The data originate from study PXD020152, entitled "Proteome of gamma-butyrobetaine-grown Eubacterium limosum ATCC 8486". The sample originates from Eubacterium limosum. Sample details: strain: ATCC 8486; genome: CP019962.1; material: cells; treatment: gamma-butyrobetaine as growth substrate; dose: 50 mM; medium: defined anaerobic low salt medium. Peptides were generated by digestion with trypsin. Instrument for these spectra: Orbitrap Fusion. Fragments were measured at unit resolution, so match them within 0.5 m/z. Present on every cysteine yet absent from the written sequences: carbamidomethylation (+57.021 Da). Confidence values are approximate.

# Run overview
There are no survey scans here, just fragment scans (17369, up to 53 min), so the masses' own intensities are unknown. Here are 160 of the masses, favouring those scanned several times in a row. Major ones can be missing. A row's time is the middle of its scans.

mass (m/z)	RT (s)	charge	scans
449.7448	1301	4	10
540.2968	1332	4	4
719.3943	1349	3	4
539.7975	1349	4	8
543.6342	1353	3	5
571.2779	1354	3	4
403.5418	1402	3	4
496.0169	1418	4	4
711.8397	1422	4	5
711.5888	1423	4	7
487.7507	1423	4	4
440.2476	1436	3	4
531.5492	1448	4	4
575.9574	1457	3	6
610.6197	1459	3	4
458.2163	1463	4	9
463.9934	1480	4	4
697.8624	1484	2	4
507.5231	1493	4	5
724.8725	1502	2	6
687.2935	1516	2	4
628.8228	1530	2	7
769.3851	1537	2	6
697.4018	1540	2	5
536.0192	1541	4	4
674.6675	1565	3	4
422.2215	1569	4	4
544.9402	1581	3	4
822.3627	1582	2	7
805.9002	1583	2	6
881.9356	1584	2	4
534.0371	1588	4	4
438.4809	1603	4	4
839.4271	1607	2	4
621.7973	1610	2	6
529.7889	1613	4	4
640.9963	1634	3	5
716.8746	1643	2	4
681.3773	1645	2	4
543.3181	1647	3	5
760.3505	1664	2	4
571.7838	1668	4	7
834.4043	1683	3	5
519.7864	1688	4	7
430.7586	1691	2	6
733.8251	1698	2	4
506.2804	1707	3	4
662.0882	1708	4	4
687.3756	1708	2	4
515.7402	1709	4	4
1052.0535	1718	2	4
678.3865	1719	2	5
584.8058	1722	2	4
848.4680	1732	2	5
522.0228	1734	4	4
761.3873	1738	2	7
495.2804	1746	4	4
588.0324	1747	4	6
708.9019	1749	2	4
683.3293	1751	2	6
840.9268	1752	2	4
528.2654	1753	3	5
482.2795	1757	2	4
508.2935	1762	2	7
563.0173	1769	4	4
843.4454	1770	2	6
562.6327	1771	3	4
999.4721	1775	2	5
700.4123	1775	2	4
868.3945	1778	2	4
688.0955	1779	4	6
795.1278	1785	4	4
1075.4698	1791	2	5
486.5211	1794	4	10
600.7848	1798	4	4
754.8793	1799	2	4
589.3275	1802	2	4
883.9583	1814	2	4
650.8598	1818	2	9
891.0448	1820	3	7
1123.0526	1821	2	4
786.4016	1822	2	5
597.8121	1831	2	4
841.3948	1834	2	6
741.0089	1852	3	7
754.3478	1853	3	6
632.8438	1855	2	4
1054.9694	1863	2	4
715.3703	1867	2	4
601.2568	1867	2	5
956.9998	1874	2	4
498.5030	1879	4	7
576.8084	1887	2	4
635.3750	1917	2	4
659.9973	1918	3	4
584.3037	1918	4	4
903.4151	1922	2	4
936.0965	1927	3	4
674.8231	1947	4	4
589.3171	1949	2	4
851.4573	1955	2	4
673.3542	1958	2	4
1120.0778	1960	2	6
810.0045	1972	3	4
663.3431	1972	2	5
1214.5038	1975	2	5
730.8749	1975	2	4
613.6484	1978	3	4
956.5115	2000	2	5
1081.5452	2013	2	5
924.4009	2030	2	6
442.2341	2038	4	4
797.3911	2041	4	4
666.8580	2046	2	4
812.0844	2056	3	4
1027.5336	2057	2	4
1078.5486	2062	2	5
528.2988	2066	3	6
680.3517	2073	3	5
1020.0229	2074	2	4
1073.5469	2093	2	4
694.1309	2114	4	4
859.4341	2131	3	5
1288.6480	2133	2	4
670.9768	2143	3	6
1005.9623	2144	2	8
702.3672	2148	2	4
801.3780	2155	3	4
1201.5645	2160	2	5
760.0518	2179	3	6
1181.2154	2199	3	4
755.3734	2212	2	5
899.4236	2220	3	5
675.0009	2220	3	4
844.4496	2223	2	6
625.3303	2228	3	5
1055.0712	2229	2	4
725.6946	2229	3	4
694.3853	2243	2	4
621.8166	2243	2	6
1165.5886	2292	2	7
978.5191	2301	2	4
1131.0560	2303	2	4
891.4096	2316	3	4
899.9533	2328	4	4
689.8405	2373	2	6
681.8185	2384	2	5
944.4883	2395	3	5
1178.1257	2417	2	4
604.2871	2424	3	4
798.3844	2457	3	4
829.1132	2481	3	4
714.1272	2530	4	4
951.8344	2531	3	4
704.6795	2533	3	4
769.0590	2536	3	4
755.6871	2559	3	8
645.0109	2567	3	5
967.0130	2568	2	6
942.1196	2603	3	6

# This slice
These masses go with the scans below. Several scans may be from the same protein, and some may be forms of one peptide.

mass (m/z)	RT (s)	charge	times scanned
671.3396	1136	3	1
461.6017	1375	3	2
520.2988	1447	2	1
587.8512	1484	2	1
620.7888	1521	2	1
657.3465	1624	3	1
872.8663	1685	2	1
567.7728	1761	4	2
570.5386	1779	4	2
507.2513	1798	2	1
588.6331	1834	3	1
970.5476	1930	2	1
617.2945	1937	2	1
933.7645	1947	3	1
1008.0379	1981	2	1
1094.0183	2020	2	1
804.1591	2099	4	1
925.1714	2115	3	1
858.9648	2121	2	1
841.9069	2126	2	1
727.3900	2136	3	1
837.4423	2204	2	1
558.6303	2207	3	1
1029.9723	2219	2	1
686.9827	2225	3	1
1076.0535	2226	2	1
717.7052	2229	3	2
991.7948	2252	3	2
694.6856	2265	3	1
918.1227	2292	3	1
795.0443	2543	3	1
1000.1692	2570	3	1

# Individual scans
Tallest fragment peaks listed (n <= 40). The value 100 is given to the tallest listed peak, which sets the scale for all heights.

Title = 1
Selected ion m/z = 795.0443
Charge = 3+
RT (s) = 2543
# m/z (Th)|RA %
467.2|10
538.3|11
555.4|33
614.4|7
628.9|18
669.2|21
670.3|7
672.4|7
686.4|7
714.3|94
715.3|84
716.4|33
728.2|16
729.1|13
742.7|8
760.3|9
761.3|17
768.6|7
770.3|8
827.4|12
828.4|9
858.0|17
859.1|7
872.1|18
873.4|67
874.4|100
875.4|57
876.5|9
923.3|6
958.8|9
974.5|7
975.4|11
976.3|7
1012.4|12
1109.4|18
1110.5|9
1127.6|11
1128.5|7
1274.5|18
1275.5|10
Ions assigned: y3 +YER 467.2, y4 +A 538.3, y5 +M 669.2, y8 +DEV 1012.4, y9 +P 1109.4, y9++ 555.4, y12++ +IDF 742.7, y14++ +EE 872.1, b6 770.3, b10 1274.5, b14++ 858.0, b15++ +M 923.3, b16++ +A 958.8, y10++ or b10-H2O++ 628.9, b9 or y18++ 1127.6, y5 M+1 670.3, y9 M+1 1110.5, b10 M+1 1275.5
Candidate sequences: {"EVWLLEEIDFPDEVMAYER": 0.99}
From: Cyclase family protein (B2M23_14780, A0AAC9QVV9)

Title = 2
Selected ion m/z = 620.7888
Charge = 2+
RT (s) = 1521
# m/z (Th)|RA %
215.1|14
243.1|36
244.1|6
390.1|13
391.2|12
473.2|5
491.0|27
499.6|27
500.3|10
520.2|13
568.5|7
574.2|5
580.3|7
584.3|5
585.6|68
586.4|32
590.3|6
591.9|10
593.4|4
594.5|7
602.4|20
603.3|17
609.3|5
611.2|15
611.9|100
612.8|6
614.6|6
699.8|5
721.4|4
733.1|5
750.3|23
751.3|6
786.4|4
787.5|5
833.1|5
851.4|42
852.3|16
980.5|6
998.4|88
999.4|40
Ions assigned: y3 +TDR 391.2, y4 +E 520.2, y6 +ET 750.3, y7 +T 851.4, y8 +F 998.4, y8++ 499.6, b2 +LE 243.1, b3 +F 390.1, b6 +TET 721.4, y8-H2O 980.5, b4-H2O 473.2, b5-H2O 602.4, a2 215.1, prec-H2O++ 611.9, y6 M+1 751.3, y7 M+1 852.3, y8 M+1 999.4
Candidate sequences: {"LEFTETETDR": 0.99}
From: Aspartyl/glutamyl-tRNA(Asn/Gln) amidotransferase subunit C (gatC, A0A0U3G1G9)

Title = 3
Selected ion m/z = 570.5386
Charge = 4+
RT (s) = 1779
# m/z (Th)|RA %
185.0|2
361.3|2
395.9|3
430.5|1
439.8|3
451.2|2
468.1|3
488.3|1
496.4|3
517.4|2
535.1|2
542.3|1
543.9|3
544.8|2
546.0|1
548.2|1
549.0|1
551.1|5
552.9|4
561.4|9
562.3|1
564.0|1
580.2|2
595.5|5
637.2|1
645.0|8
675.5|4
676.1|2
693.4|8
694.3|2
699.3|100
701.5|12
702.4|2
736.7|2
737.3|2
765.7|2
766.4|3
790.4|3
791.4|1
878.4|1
Ions assigned: y5 561.4, y10++ 595.5, y11++ +V 645.0, y12++ +I 701.5, y12+++ 468.1, y18+++ 699.3, b8++ 439.8, b9++ +I 496.4, y5 M+1 562.3
Candidate sequences: {"ALADHQLEIVNYVHDEDVAK": 0.99}
From: Precorrin-8X methylmutase (cbiC, A0AAC9QV06)

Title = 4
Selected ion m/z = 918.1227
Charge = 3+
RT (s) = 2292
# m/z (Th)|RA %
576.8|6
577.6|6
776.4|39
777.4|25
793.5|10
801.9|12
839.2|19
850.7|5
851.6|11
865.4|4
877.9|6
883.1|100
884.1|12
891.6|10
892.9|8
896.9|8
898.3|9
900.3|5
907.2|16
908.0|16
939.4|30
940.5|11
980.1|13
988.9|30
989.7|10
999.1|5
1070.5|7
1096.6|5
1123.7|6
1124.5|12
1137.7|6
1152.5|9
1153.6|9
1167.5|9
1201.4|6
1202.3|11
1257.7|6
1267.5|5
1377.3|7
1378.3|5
Ions assigned: y8 776.4, y9 +Y 939.4, y11 +DL 1167.5, y18++ 999.1, b11 1070.5, b15++ 793.5, b17++ +DL 907.2, b18++ +Y 988.9, y16-H2O++ 896.9, y21-H2O++ 1096.6, y25-H2O+++ 883.1, b17-H2O++ 898.3, b18-H2O++ 980.1, b21-H2O++ 1137.7, y9 M+1 940.5
Candidate sequences: {"SN(+0.98)LLNAAAGEKEEWADLYPAFAATAK": 0.45, "SNLLN(+0.98)AAAGEKEEWADLYPAFAATAK": 0.35, "none of these": 0.20}
From: Rubrerythrin family protein (B2M23_00375, A0AAC9QQV6), if the peptide is right

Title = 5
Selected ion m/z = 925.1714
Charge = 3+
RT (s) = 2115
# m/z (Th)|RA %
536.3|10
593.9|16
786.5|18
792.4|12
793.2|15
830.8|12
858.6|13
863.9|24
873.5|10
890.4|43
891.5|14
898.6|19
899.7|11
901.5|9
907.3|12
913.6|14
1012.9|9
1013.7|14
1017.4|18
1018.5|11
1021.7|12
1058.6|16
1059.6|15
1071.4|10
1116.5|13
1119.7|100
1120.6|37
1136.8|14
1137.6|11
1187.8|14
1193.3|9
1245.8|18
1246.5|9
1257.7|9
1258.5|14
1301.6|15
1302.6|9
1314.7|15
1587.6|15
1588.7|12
Ions assigned: y9 1058.6, y10++ +K 593.9, y11 +D 1301.6, y18++ 1013.7, y19++ +D 1071.4, y20++ +P 1119.7, y21+++ +H 792.4, y22++ +D 1245.8, y22+++ 830.8, y23+++ +V 863.9, b5 536.3, b10 1017.4, b11 +V 1116.5, b15 1587.6, b16++ +K 858.6, b21++ 1136.8, b22++ +L 1193.3, b23++ +E 1257.7, b24++ +L 1314.7, a9 890.4, b10 M+1 1018.5, y11 M+1 1302.6, b15 M+1 1588.7
Candidate sequences: {"ALVDHPDAVVVNEIDKEQSIVLELK": 0.99}
From: RNA-binding protein KhpA (khpA, A0AAC9QW20)

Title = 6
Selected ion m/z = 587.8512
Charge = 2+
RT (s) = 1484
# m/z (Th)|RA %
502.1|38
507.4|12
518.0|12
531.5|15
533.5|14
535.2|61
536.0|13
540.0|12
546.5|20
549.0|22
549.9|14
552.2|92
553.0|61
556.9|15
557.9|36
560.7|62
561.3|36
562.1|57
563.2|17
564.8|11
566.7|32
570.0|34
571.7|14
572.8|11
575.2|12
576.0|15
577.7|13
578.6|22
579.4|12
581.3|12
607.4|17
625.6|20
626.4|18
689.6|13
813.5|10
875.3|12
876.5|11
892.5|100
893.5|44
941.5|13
Ions assigned: y8 892.5, b9 941.5, y8 M+1 893.5
Candidate sequences: {"GPQPHVVLLSK": 0.60, "none of these": 0.40}
From: Cyclase family protein (B2M23_14780, A0AAC9QVV9), if the peptide is right

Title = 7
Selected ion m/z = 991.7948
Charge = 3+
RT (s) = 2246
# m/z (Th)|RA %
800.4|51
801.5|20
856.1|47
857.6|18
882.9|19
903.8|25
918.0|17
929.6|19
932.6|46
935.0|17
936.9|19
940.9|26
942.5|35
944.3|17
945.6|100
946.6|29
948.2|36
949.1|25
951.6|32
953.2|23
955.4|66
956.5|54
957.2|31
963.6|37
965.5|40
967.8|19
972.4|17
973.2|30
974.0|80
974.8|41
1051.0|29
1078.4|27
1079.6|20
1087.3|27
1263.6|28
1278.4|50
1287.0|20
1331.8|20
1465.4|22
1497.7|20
Ions assigned: y8 800.4, y9 +Y 963.6, y10 +D 1078.4, y12 +NA 1263.6, b14 1497.7, b16++ +NV 856.1, b18++ +NA 948.2, b20++ +DY 1087.3, b17-H2O++ 903.8, y8 M+1 801.5
Candidate sequences: {"YMAAELEGGEAMMLNVNADYPVALGDTK": 0.60, "none of these": 0.40}
From: Rubrerythrin family protein (B2M23_00375, A0AAC9QQV6), if the peptide is right

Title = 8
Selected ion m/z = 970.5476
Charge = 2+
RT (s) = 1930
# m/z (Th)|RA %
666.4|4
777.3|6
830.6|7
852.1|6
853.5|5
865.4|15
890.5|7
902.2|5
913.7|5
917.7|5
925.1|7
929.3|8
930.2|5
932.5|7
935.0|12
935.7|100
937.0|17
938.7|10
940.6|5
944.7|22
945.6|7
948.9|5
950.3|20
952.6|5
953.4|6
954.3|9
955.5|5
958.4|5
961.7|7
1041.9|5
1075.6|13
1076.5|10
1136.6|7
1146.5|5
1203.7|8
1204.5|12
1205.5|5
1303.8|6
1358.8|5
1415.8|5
Ions assigned: y13 1203.7, y15 +IV 1415.8, y19++ 935.0, y9 or b9 865.4, y11 or b11 1075.6, prec-H2O++ 961.7
Candidate sequences: {"AKPDLIVGAPIGFVGAAESK": 0.90}
From: Precorrin-8X methylmutase (cbiC, A0AAC9QV06)

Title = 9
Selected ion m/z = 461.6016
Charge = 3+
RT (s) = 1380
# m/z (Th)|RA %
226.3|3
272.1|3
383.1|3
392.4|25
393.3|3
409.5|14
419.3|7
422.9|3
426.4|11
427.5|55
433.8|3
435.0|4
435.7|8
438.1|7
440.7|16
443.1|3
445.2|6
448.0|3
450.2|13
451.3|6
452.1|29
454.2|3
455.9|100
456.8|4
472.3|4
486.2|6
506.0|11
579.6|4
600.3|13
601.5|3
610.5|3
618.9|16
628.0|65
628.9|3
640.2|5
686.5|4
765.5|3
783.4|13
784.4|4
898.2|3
Ions assigned: y4 486.2, y6 +SL 686.5, y7 +P 783.4, y7++ 392.4, y9++ +VK 506.0, y11++ +DE 628.0, b4 472.3, b5 +K 600.3, y7-H2O 765.5, b4-H2O 454.2, b8-NH3++ or b8-H2O++ 440.7, b11++ or y11-H2O++ 618.9, prec-H2O+++ 455.9, b5 M+1 601.5
Candidate sequences: {"KDEVKPSLPIEK": 0.99}
From: Aspartyl/glutamyl-tRNA(Asn/Gln) amidotransferase subunit C (gatC, A0A0U3G1G9)

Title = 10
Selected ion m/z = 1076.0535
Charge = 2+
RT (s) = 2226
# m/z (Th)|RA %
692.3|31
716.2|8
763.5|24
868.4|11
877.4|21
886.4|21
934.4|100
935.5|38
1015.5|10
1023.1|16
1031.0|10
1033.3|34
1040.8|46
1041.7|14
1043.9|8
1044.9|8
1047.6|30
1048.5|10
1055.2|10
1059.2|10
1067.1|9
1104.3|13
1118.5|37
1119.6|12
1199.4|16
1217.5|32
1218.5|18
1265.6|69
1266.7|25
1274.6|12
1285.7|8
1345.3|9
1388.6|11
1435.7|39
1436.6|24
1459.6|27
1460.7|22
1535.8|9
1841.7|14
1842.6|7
Ions assigned: y6 692.3, y7 +A 763.5, y8 +N 877.4, y9 +G 934.4, y10 +I 1047.6, y11 +A 1118.5, y12 +F 1265.6, y14 +GI 1435.7, y20++ 1040.8, b7 716.2, b9 +GI 886.4, b10 +F 1033.3, b11 +A 1104.3, b12 +I 1217.5, b13 +G 1274.6, b14 +N 1388.6, b15 +A 1459.6, b19 1841.7, b9-H2O 868.4, b12-H2O 1199.4, prec-H2O++ 1067.1, y9 M+1 935.5, y10 M+1 1048.5, y11 M+1 1119.6, b12 M+1 1218.5, y12 M+1 1266.7, y14 M+1 1436.6, b15 M+1 1460.7, b19 M+1 1842.6
Candidate sequences: {"ALDDDSVGIFAIGNAPTALYK": 0.99}
From: Precorrin-8X methylmutase (cbiC, A0AAC9QV06)

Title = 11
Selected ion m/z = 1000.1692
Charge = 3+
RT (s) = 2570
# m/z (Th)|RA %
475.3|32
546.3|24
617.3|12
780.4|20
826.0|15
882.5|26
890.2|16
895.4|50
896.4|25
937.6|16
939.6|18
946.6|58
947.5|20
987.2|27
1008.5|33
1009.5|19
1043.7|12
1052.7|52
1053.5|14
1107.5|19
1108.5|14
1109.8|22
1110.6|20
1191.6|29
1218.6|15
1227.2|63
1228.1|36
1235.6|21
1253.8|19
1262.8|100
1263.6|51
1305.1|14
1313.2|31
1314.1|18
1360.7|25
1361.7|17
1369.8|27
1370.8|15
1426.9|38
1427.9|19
Ions assigned: y4 475.3, y5 +A 546.3, y6 +A 617.3, y7 +Y 780.4, y8 +D 895.4, y9 +L 1008.5, y10 +V 1107.5, y12 +GA 1235.6, y24++ 1305.1, b14++ 826.0, b15++ +L 882.5, b17++ +GA 946.6, b19++ +VL 1052.7, b20++ +D 1109.8, b21++ +Y 1191.6, b22++ +A 1227.2, b23++ +A 1262.8, b24++ +T 1313.2, b26++ +LN 1426.9, b17-H2O++ 937.6, b18-H2O++ 987.2, b19-H2O++ 1043.7, b23-H2O++ 1253.8, b25-H2O++ 1360.7, b25++ or y25-H2O++ 1369.8, y8 M+1 896.4, y9 M+1 1009.5, y10 M+1 1108.5
Candidate sequences: {"LEFTETETDRLADELGAVLDYAATLNK": 0.99}
From: Aspartyl/glutamyl-tRNA(Asn/Gln) amidotransferase subunit C (gatC, A0A0U3G1G9)

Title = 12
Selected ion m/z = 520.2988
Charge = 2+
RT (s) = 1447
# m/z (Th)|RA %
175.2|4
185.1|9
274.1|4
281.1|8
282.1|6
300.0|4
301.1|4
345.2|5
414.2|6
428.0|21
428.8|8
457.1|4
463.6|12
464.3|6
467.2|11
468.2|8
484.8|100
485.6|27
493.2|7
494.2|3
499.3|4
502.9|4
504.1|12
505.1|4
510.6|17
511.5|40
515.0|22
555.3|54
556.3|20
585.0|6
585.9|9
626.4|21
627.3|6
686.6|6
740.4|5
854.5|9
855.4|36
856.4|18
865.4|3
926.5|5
Ions assigned: -
Candidate sequences: none found

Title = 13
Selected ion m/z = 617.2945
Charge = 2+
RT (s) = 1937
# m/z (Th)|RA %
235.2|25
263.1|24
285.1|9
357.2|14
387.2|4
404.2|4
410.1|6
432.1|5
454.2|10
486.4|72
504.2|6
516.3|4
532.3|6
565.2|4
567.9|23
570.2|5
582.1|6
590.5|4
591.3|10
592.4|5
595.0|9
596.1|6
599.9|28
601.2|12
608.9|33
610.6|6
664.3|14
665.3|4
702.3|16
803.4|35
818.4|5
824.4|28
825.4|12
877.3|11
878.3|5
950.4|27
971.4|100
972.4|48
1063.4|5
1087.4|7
Ions assigned: y3 +PLK 357.2, y4 +F 504.2, y5 +C 664.3, y6 +C 824.4, y7 +F 971.4, y7++ 486.4, y8++ +Y 567.9, b2 +VY 263.1, b3 +F 410.1, b4 +C 570.2, b6 +CF 877.3, b8 +PL 1087.4, a2 235.2, y5 M+1 665.3, y6 M+1 825.4, b6 M+1 878.3, y7 M+1 972.4
Candidate sequences: {"VYFCCFPLK": 0.99}
From: Cyclase family protein (B2M23_14780, A0AAC9QVV9)

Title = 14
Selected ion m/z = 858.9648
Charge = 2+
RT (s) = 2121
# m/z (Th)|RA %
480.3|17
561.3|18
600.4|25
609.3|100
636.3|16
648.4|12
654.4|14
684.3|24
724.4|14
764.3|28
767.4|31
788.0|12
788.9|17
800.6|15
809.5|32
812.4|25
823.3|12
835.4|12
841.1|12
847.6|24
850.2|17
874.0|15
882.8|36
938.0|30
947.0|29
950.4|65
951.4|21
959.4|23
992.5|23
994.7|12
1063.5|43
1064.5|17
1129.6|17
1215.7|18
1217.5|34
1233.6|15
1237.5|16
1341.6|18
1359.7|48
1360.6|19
Ions assigned: -
Candidate sequences: no confident match

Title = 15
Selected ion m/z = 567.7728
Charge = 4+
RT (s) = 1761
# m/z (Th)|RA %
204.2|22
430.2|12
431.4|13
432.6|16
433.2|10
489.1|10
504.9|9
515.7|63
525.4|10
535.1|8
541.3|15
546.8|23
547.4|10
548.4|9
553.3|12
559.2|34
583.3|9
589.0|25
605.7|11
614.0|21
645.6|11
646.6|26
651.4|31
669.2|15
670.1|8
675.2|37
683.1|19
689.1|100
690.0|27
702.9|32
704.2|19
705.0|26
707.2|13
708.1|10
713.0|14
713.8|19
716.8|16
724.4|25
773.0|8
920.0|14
Ions assigned: y2 +GK 204.2, y4 +PE 430.2, y6 +FF 724.4, y8++ +FH 504.9, y9++ +P 553.3, y10++ +A 589.0, y11++ +D 646.6, y12++ +L 702.9, y17+++ 651.4, y18+++ +A 675.2, b10++ 546.8, b14++ 773.0, b14+++ 515.7, b16++ +FF 920.0, b18+++ +PE 689.1, y7++ or y11+++ 431.4
Candidate sequences: {"MNAHTATHLDAPFHFFPEGK": 0.99}
From: Cyclase family protein (B2M23_14780, A0AAC9QVV9)

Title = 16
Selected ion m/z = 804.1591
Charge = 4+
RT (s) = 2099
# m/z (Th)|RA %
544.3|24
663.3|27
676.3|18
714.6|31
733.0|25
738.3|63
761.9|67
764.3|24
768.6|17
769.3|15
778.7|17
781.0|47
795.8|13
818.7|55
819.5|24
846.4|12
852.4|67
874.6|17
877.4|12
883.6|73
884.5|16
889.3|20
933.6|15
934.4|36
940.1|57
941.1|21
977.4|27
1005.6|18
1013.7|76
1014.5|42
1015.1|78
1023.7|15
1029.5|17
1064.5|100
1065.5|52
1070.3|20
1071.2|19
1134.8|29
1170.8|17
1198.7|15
Ions assigned: y12++ 733.0, y13++ +A 768.6, y15++ +ET 883.6, y16++ +L 940.1, y17++ +F 1013.7, y17+++ 676.3, y18++ +I 1070.3, y19++ +E 1134.8, y20++ +Q 1198.7, y26+++ 1029.5, y14++ or b7 818.7
Candidate sequences: {"KEGYVQIQEIFLETAANEKEHAEVFYK": 0.90}
From: Rubrerythrin family protein (B2M23_00375, A0AAC9QQV6)

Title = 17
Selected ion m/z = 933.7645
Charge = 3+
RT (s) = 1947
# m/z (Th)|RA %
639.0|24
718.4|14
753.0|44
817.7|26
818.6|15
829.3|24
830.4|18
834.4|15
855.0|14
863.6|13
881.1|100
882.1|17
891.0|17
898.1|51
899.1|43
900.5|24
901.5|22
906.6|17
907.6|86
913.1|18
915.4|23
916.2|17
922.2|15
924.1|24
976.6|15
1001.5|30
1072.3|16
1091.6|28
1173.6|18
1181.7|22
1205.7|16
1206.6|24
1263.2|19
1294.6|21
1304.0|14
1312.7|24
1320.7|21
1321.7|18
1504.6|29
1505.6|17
Ions assigned: y6 829.3, y7 +A 900.5, y8 +T 1001.5, y10 +TA 1173.6, y11 +F 1320.7, y13 +PS 1504.6, y13++ 753.0, y14++ +Y 834.4, b11 1294.6, b21++ 1181.7, b22++ +Y 1263.2, b23++ +V 1312.7, b15-H2O++ 855.0, a8 915.4, y11 M+1 1321.7, y13 M+1 1505.6
Candidate sequences: {"NHTFDNTLSTYPSFTATADNYYVR at M+1": 0.99}
From: Transglutaminase-like domain-containing protein (B2M23_18475, A0AAC9QX66)

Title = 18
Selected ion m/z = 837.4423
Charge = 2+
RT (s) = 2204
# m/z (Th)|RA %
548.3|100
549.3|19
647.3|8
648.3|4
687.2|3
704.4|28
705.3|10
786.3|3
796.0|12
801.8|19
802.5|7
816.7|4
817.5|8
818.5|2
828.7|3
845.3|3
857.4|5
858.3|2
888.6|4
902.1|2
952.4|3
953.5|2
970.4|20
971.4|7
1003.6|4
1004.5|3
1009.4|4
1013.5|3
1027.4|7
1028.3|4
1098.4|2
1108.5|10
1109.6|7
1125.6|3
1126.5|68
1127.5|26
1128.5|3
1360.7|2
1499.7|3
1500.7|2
Ions assigned: y4 548.3, y5 +V 647.3, y6 +G 704.4, y7 +L 817.5, y8 +A 888.6, y9 +D 1003.6, y12 +DEL 1360.7, b7 786.3, b8 +A 857.4, b9 +L 970.4, b10 +G 1027.4, b11 +V 1126.5, b14 +PYI 1499.7, b9-H2O 952.4, b10-H2O 1009.4, b11-H2O 1108.5, y4 M+1 549.3, y5 M+1 648.3, y6 M+1 705.3, y7 M+1 818.5, b8 M+1 858.3, b9-H2O M+1 953.5, b9 M+1 971.4, y9 M+1 1004.5, b10 M+1 1028.3, b11-H2O M+1 1109.6, b11 M+1 1127.5, b14 M+1 1500.7
Candidate sequences: {"EALDELDALGVPYIR": 0.99}
From: Precorrin-8X methylmutase (cbiC, A0AAC9QV06)

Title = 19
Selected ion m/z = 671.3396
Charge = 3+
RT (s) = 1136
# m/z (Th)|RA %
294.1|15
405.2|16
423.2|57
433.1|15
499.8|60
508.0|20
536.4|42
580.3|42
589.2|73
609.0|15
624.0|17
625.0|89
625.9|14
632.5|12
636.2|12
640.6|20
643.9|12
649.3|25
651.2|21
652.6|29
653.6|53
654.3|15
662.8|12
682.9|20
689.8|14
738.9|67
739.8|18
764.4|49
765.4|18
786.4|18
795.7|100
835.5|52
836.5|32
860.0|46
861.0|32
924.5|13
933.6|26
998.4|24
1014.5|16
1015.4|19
Ions assigned: y2 +FK 294.1, y3 +E 423.2, y4 +I 536.4, y5 +L 649.3, y6 +D 764.4, y7 +A 835.5, y8 +Y 998.4, y8++ 499.8, b9 1014.5, b9++ 508.0, b10++ +Y 589.2, b11++ +A 625.0, b13++ +DL 738.9, b14++ +I 795.7, b15++ +E 860.0, b16++ +F 933.6, y3-H2O 405.2, b10-H2O++ 580.3, b14-H2O++ 786.4, b16-H2O++ 924.5, y5-NH3 or y16-H2O+++ 632.5, y6 M+1 765.4, y7 M+1 836.5
Candidate sequences: {"VIHTTADFEYADLIEFK": 0.99}
From: Precorrin-8X methylmutase (cbiC, A0AAC9QV06)

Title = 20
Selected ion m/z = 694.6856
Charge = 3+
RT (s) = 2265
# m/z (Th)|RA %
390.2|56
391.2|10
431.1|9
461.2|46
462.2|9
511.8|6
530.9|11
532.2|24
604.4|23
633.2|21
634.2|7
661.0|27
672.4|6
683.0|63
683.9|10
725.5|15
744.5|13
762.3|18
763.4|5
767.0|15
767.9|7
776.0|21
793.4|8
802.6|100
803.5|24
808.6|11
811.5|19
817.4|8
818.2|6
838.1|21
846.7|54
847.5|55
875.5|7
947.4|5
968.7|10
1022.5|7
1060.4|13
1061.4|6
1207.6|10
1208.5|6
Ions assigned: y3 +NEK 390.2, y4 +A 461.2, y5 +A 532.2, y6 +T 633.2, y7 +E 762.3, y8 +L 875.5, y9 +F 1022.5, y9++ 511.8, y14++ 817.4, b8 947.4, b9 +I 1060.4, b9++ 530.9, b10 +F 1207.6, b10++ 604.4, b11++ +L 661.0, b12++ +E 725.5, b13++ +T 776.0, b14++ +A 811.5, b15++ +A 846.7, b17++ +NE 968.7, y13-H2O++ 744.5, y14-H2O++ 808.6, b4-H2O 431.1, b13-H2O++ 767.0, b14-H2O++ 802.6, b15-H2O++ 838.1, y3 M+1 391.2, y4 M+1 462.2, y6 M+1 634.2, y7 M+1 763.4, b9 M+1 1061.4, b10 M+1 1208.5
Candidate sequences: {"EGYVQIQEIFLETAANEK": 0.99}
From: Rubrerythrin family protein (B2M23_00375, A0AAC9QQV6)

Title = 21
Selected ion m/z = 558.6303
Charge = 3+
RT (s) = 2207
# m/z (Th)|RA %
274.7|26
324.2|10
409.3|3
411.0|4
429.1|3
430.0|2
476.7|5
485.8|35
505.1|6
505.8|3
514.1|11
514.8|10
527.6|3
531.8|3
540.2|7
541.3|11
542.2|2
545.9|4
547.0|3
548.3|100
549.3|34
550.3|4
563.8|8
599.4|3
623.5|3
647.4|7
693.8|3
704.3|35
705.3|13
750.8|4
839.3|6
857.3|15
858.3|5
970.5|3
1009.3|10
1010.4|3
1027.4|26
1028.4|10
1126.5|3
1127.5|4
The same neutral mass as scan 18, in a different charge state and at about the same time. Recurring here: scan 18's b8, b9, b10, b11, y4, y5 and y6.
Ions assigned: y4 548.3, y4++ 274.7, y5 +V 647.4, y5++ 324.2, y6 +G 704.3, y7++ +L 409.3, y11++ 623.5, b8 857.3, b9 +L 970.5, b9++ 485.8, b10 +G 1027.4, b10++ 514.1, b11 +V 1126.5, b11++ 563.8, b13++ +PY 693.8, b5-H2O 540.2, b8-H2O 839.3, b9-H2O++ 476.7, y4 M+1 549.3, y6 M+1 705.3, b8 M+1 858.3, b10 M+1 1028.4
Candidate sequences: {"EALDELDALGVPYIR": 0.90}
From: Precorrin-8X methylmutase (cbiC, A0AAC9QV06)

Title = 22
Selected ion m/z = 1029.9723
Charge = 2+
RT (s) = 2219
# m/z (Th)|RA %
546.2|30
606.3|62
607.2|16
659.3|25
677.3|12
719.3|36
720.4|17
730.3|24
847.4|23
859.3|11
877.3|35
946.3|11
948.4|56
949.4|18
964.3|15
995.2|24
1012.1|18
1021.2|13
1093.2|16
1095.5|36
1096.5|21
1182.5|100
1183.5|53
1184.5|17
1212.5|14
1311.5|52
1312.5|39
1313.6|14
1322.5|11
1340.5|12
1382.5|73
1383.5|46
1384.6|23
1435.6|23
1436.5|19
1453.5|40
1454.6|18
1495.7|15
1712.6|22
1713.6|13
Ions assigned: y5 606.3, y6 +I 719.3, y7 +Q 847.4, y8 +T 948.4, y9 +F 1095.5, y10 +S 1182.5, y11 +E 1311.5, y12 +A 1382.5, y13 +I 1495.7, b6 677.3, b8 +AE 877.3, b9 +S 964.3, b11 +FT 1212.5, b12 +Q 1340.5, b13 +I 1453.5, b15 +CV 1712.6, b5-H2O 546.2, b6-H2O 659.3, b7-H2O 730.3, b8-H2O 859.3, b9-H2O 946.3, b12-H2O 1322.5, b13-H2O 1435.6, prec-H2O++ 1021.2, y5 M+1 607.2, y6 M+1 720.4, y8 M+1 949.4, y9 M+1 1096.5, y10 M+1 1183.5, y11 M+1 1312.5, y12 M+1 1383.5, b13 M+1 1454.6, b15 M+1 1713.6
Candidate sequences: {"EGFDDIAESFTQICVAEK": 0.99}
From: Rubrerythrin family protein (B2M23_00375, A0AAC9QQV6)

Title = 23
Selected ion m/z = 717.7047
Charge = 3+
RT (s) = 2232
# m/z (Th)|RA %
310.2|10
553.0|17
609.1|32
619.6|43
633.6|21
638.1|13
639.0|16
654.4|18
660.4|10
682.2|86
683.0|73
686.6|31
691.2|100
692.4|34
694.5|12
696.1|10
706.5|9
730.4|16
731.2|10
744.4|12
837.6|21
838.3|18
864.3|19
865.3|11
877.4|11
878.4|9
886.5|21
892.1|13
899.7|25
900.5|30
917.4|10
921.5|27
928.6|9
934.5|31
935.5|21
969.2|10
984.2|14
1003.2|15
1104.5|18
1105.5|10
Same neutral mass as scan 10, in a different charge state and at about the same time. Recurring here: scan 10's b9, b11, y8 and y9.
Ions assigned: y2 +YK 310.2, y8 877.4, y9 +G 934.5, y12++ +FAI 633.6, y19++ 984.2, b9 886.5, b11 +FA 1104.5, b11++ 553.0, b12++ +I 609.1, b13++ +G 638.1, b15++ +NA 730.4, b19++ 921.5, b20++ +Y 1003.2, y9-NH3 or y18-H2O++ 917.4, y9 M+1 935.5, b11 M+1 1105.5
Candidate sequences: {"ALDDDSVGIFAIGNAPTALYK": 0.90}
From: Precorrin-8X methylmutase (cbiC, A0AAC9QV06)

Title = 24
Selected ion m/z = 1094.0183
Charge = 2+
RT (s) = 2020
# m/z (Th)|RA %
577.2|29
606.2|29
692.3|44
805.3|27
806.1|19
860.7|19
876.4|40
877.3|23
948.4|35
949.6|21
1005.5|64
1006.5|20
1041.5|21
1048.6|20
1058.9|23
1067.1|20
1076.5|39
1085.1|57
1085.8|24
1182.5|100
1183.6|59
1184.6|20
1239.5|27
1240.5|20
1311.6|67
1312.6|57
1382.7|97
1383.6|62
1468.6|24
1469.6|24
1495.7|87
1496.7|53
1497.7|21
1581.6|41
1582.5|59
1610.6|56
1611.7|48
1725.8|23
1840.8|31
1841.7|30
Relative to scan 22, this peptide measures about 128.09 Da heavier. Shared peaks include that scan's y5, y8, y10, y11, y12 and y13. Shifted by that mass: that scan's b6 to 805.3 (b7 here), b8 to 1005.5 (b9 here), b12 to 1468.6 (b13 here), b13 to 1581.6 (b14 here), b15 to 1840.8 (b16 here).
Ions assigned: y5 606.2, y8 +TQI 948.4, y10 +SF 1182.5, y11 +E 1311.6, y12 +A 1382.7, y13 +I 1495.7, y14 +D 1610.6, y15 +D 1725.8, b5 577.2, b6 +D 692.3, b7 +I 805.3, b8 +A 876.4, b9 +E 1005.5, b11 +SF 1239.5, b13 +TQ 1468.6, b14 +I 1581.6, b16 +CV 1840.8, prec-H2O++ 1085.1, prec-NH3++ 1085.8, b8 M+1 877.3, y8 M+1 949.6, b9 M+1 1006.5, y10 M+1 1183.6, b11 M+1 1240.5, y11 M+1 1312.6, y12 M+1 1383.6, b13 M+1 1469.6, y13 M+1 1496.7, y14 M+1 1611.7, b16 M+1 1841.7
Candidate sequences: {"KEGFDDIAESFTQICVAEK": 0.99}
From: Rubrerythrin family protein (B2M23_00375, A0AAC9QQV6)

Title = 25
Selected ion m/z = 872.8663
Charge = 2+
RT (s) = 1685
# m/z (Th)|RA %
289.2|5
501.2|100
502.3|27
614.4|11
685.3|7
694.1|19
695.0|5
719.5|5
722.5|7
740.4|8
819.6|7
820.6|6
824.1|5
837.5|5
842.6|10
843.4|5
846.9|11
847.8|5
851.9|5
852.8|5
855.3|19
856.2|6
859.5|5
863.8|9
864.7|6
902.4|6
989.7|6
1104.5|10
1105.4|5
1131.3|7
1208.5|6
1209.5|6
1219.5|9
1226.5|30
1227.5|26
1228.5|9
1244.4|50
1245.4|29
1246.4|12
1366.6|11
Ions assigned: y3 +GGR 289.2, y5 +PD 501.2, y6 +L 614.4, y7 +A 685.3, y9 +GC 902.4, y11 +DS 1104.5, y12 +D 1219.5, y13 +F 1366.6, y14++ +A 719.5, b11 1131.3, b12 +L 1244.4, b12-H2O 1226.5, prec-H2O++ 863.8, y5 M+1 502.3, y11 M+1 1105.4, b12-H2O M+1 1227.5, b12 M+1 1245.4
Candidate sequences: {"GSYAFDDSGCALPDGGR": 0.99}
From: D-lactate dehydrogenase (cytochrome) (B2M23_12030, A0AAC9QV86)

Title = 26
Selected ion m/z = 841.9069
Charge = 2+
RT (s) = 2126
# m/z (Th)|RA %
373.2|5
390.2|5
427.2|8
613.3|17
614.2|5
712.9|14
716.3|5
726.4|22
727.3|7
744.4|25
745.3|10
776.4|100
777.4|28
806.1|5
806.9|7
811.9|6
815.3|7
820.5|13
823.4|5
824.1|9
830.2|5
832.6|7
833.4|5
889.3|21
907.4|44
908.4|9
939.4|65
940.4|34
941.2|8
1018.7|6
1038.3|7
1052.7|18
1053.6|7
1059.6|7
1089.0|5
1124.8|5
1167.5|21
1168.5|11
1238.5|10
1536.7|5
Ions assigned: y4 390.2, y8 776.4, y9 +Y 939.4, y10 +L 1052.7, y11 +D 1167.5, y12 +A 1238.5, y13++ +W 712.9, b6 744.4, b7 +Y 907.4, y4-NH3 373.2, b3-H2O 427.2, b5-H2O 613.3, b6-H2O 726.4, b7-H2O 889.3, a6 716.3, b5-H2O M+1 614.2, b6-H2O M+1 727.3, b6 M+1 745.3, y8 M+1 777.4, b7 M+1 908.4, y9 M+1 940.4, y10 M+1 1053.6, y11 M+1 1168.5
Candidate sequences: {"EEWADLYPAFAATAK": 0.99}
From: Rubrerythrin family protein (B2M23_00375, A0AAC9QQV6)

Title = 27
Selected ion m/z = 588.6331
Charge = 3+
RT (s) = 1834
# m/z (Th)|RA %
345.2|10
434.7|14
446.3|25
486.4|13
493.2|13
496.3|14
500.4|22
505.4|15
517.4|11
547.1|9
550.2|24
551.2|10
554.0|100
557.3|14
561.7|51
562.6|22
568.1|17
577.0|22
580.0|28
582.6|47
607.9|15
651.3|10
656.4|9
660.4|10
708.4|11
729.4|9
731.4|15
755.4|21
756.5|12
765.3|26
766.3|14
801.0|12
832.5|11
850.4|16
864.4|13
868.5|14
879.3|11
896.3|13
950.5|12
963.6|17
Ions assigned: y3 +WCK 493.2, y4 +G 550.2, y5 +T 651.3, y6 +N 765.3, y7 +M 896.3, y8++ +L 505.4, b6 656.4, b7 +V 755.4, b8 +L 868.5, b8++ 434.7, b9++ +M 500.4, b10++ +N 557.3, b11++ +T 607.9, b13++ +GW 729.4, prec-H2O+++ 582.6, y4 M+1 551.2, b7 M+1 756.5, y6 M+1 766.3
Candidate sequences: {"IKEGDIVLMNTGWCK": 0.99}
From: Cyclase family protein (B2M23_14780, A0AAC9QVV9)

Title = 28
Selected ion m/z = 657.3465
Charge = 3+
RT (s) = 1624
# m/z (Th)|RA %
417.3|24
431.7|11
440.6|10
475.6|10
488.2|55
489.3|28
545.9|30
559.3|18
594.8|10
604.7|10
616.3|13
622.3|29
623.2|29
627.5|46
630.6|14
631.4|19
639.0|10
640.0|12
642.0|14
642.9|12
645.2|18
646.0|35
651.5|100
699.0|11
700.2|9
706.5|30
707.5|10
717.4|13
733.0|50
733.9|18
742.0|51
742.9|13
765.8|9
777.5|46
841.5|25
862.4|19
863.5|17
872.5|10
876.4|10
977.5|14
Ions assigned: y3 +QNR 417.3, y4 +A 488.2, y5 +A 559.3, y7 +GT 717.4, b11 977.5, b12++ +I 545.9, b13++ +Y 627.5, b15++ +GT 706.5, b16++ +A 742.0, b17++ +A 777.5, b18++ +Q 841.5, y8-H2O 862.4, b16-H2O++ 733.0
Candidate sequences: {"GGIAQSGVHAVIYGTAAQNR": 0.90}
From: D-lactate dehydrogenase (cytochrome) (B2M23_12030, A0AAC9QV86)

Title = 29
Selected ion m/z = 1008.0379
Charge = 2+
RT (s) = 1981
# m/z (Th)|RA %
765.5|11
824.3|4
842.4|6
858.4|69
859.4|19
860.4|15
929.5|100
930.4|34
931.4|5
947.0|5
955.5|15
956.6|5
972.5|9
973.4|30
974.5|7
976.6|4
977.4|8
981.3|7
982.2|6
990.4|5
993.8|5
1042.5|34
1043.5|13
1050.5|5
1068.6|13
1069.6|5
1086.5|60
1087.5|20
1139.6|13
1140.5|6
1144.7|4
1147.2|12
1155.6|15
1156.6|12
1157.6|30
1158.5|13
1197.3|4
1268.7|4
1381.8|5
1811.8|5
Ions assigned: y9 858.4, y10 +A 929.5, y11 +I 1042.5, y12 +L 1155.6, y13 +L 1268.7, y14 +L 1381.8, b9 973.4, b10 +I 1086.5, b11 +A 1157.6, b18 1811.8, b8-H2O 842.4, b9-H2O 955.5, b10-H2O 1068.6, b11-H2O 1139.6, y9 M+1 859.4, y10 M+1 930.4, b9-H2O M+1 956.6, b9 M+1 974.5, y11 M+1 1043.5, b10 M+1 1087.5, y12 M+1 1156.6, b11 M+1 1158.5
Candidate sequences: {"TSDQSDLLLIAPASANTIGK": 0.90}
From: Flavoprotein (PTZ04_13880, A0ABT5UQZ3)

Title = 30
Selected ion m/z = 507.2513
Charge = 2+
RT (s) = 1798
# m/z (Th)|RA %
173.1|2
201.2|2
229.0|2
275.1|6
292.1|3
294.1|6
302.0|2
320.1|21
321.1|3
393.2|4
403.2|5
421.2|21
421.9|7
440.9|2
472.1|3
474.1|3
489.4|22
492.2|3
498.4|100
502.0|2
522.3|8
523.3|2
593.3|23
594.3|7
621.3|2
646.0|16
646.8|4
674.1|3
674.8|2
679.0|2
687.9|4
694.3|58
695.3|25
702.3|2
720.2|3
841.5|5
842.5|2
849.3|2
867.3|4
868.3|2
Ions assigned: y2 +FK 294.1, y3 +V 393.2, y4 +E 522.3, y5 +A 593.3, y6 +T 694.3, y7 +F 841.5, b2 +DG 173.1, b3 +F 320.1, b5 +TA 492.2, b6 +E 621.3, b7 +V 720.2, b8 +F 867.3, b4-H2O 403.2, b5-H2O 474.1, b7-H2O 702.3, b8-H2O 849.3, a3 292.1, b4 or y7++ 421.2, prec-H2O++ 498.4, y4 M+1 523.3, y5 M+1 594.3, y6 M+1 695.3, y7 M+1 842.5, b8 M+1 868.3
Candidate sequences: {"DGFTAEVFK": 0.99}
From: Cyclase family protein (B2M23_14780, A0AAC9QVV9)

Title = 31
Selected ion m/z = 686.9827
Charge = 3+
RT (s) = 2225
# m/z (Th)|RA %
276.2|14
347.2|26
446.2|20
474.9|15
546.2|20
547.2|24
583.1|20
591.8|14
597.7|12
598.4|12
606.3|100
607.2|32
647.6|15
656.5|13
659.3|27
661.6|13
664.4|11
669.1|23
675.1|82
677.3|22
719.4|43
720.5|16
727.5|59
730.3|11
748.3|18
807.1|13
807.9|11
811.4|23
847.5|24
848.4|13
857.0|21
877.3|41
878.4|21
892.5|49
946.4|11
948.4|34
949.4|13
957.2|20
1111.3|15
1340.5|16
Same neutral mass as scan 22, at another charge and at about the same time. Recurring here: that scan's b6, b8, b12, y5, y6, y7 and y8.
Ions assigned: y2 +EK 276.2, y3 +A 347.2, y4 +V 446.2, y5 +C 606.3, y6 +I 719.4, y7 +Q 847.5, y8 +T 948.4, y8++ 474.9, y10++ +SF 591.8, y11++ +E 656.5, b6 677.3, b7 +A 748.3, b8 +E 877.3, b10 +SF 1111.3, b12 +TQ 1340.5, b13++ +I 727.5, b15++ +CV 857.0, b16++ +A 892.5, b5-H2O 546.2, b6-H2O 659.3, b7-H2O 730.3, b9-H2O 946.4, b11-H2O++ 597.7, b10-H2O++ or b5-NH3 547.2, b17++ or y17-NH3++ 957.2, y5 M+1 607.2, y6 M+1 720.5, y7 M+1 848.4, b8 M+1 878.4, y8 M+1 949.4
Candidate sequences: {"EGFDDIAESFTQICVAEK": 0.99}
From: Rubrerythrin family protein (B2M23_00375, A0AAC9QQV6)

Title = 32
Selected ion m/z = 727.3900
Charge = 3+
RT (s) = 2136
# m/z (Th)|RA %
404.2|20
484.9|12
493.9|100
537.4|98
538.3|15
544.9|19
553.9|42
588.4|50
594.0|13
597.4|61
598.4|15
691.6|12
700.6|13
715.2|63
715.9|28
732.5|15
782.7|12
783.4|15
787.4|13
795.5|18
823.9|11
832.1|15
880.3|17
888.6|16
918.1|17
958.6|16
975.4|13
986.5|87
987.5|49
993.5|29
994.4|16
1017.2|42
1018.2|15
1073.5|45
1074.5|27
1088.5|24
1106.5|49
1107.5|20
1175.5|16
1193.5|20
Ions assigned: -
Candidate sequences: no peptide assigned

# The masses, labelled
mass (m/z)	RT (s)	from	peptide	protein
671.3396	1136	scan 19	VIHTTADFEYADLIEFK	cbiC
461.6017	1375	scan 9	KDEVKPSLPIEK	gatC
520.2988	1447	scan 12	unassigned	-
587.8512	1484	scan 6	GPQPHVVLLSK (uncertain)	Cyclase family protein (A0AAC9QVV9), if the peptide is right
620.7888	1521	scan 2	LEFTETETDR	gatC
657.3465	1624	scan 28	GGIAQSGVHAVIYGTAAQNR	D-lactate dehydrogenase (cytochrome) (A0AAC9QV86)
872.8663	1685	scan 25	GSYAFDDSGCALPDGGR	D-lactate dehydrogenase (cytochrome) (A0AAC9QV86)
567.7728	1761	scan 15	MNAHTATHLDAPFHFFPEGK	Cyclase family protein (A0AAC9QVV9)
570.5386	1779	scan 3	ALADHQLEIVNYVHDEDVAK	cbiC
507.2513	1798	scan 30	DGFTAEVFK	Cyclase family protein (A0AAC9QVV9)
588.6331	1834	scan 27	IKEGDIVLMNTGWCK	Cyclase family protein (A0AAC9QVV9)
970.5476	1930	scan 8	AKPDLIVGAPIGFVGAAESK	cbiC
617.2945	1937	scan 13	VYFCCFPLK	Cyclase family protein (A0AAC9QVV9)
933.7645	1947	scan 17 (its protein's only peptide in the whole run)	NHTFDNTLSTYPSFTATADNYYVR at M+1	Transglutaminase-like domain-containing protein (A0AAC9QX66) (rests on one peptide)
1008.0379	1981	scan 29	TSDQSDLLLIAPASANTIGK	Flavoprotein (A0ABT5UQZ3)
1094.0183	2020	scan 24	KEGFDDIAESFTQICVAEK	Rubrerythrin family protein (A0AAC9QQV6)
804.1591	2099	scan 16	KEGYVQIQEIFLETAANEKEHAEVFYK	Rubrerythrin family protein (A0AAC9QQV6)
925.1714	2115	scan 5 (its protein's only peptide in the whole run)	ALVDHPDAVVVNEIDKEQSIVLELK	khpA (rests on one peptide)
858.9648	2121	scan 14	unassigned	-
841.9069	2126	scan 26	EEWADLYPAFAATAK	Rubrerythrin family protein (A0AAC9QQV6)
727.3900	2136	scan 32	unassigned	-
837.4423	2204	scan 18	EALDELDALGVPYIR	cbiC
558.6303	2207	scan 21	EALDELDALGVPYIR	cbiC
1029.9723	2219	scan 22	EGFDDIAESFTQICVAEK	Rubrerythrin family protein (A0AAC9QQV6)
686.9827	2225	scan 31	EGFDDIAESFTQICVAEK	Rubrerythrin family protein (A0AAC9QQV6)
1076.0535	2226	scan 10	ALDDDSVGIFAIGNAPTALYK	cbiC
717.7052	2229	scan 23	ALDDDSVGIFAIGNAPTALYK	cbiC
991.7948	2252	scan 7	YMAAELEGGEAMMLNVNADYPVALGDTK (uncertain)	Rubrerythrin family protein (A0AAC9QQV6), if the peptide is right
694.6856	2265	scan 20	EGYVQIQEIFLETAANEK	Rubrerythrin family protein (A0AAC9QQV6)
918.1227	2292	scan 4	SN(+0.98)LLNAAAGEKEEWADLYPAFAATAK (only a guess)	Rubrerythrin family protein (A0AAC9QQV6), if the peptide is right
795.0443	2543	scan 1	EVWLLEEIDFPDEVMAYER	Cyclase family protein (A0AAC9QVV9)
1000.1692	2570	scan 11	LEFTETETDRLADELGAVLDYAATLNK	gatC

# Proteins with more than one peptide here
- Scans 1, 13, 15, 27 and 30: 5 peptides of Cyclase family protein (B2M23_14780, A0AAC9QVV9). These scans cover residues 39-67, 107-121 and 178-205 of its 220 residues. Scan 6 may belong here too.
- Scans 2, 9 and 11: 3 peptides of Aspartyl/glutamyl-tRNA(Asn/Gln) amidotransferase subunit C (gatC, A0A0U3G1G9). These scans cover residues 17-43 and 64-75 of its 95 residues.
- Scans 3, 8, 10, 18, 19, 21 and 23: 5 peptides of Precorrin-8X methylmutase (cbiC, A0AAC9QV06). These scans cover residues 39-55, 87-106, 123-143 and 153-187 of its 213 residues.
- Scans 16, 20, 22, 24, 26 and 31: 5 peptides of Rubrerythrin family protein (B2M23_00375, A0AAC9QQV6). These scans cover residues 36-62 and 102-135 of its 197 residues. Scans 4 and 7 may belong here too.
- Scans 25 and 28: 2 peptides of D-lactate dehydrogenase (cytochrome) (B2M23_12030, A0AAC9QV86). These scans cover residues 158-174 and 385-404 of its 478 residues.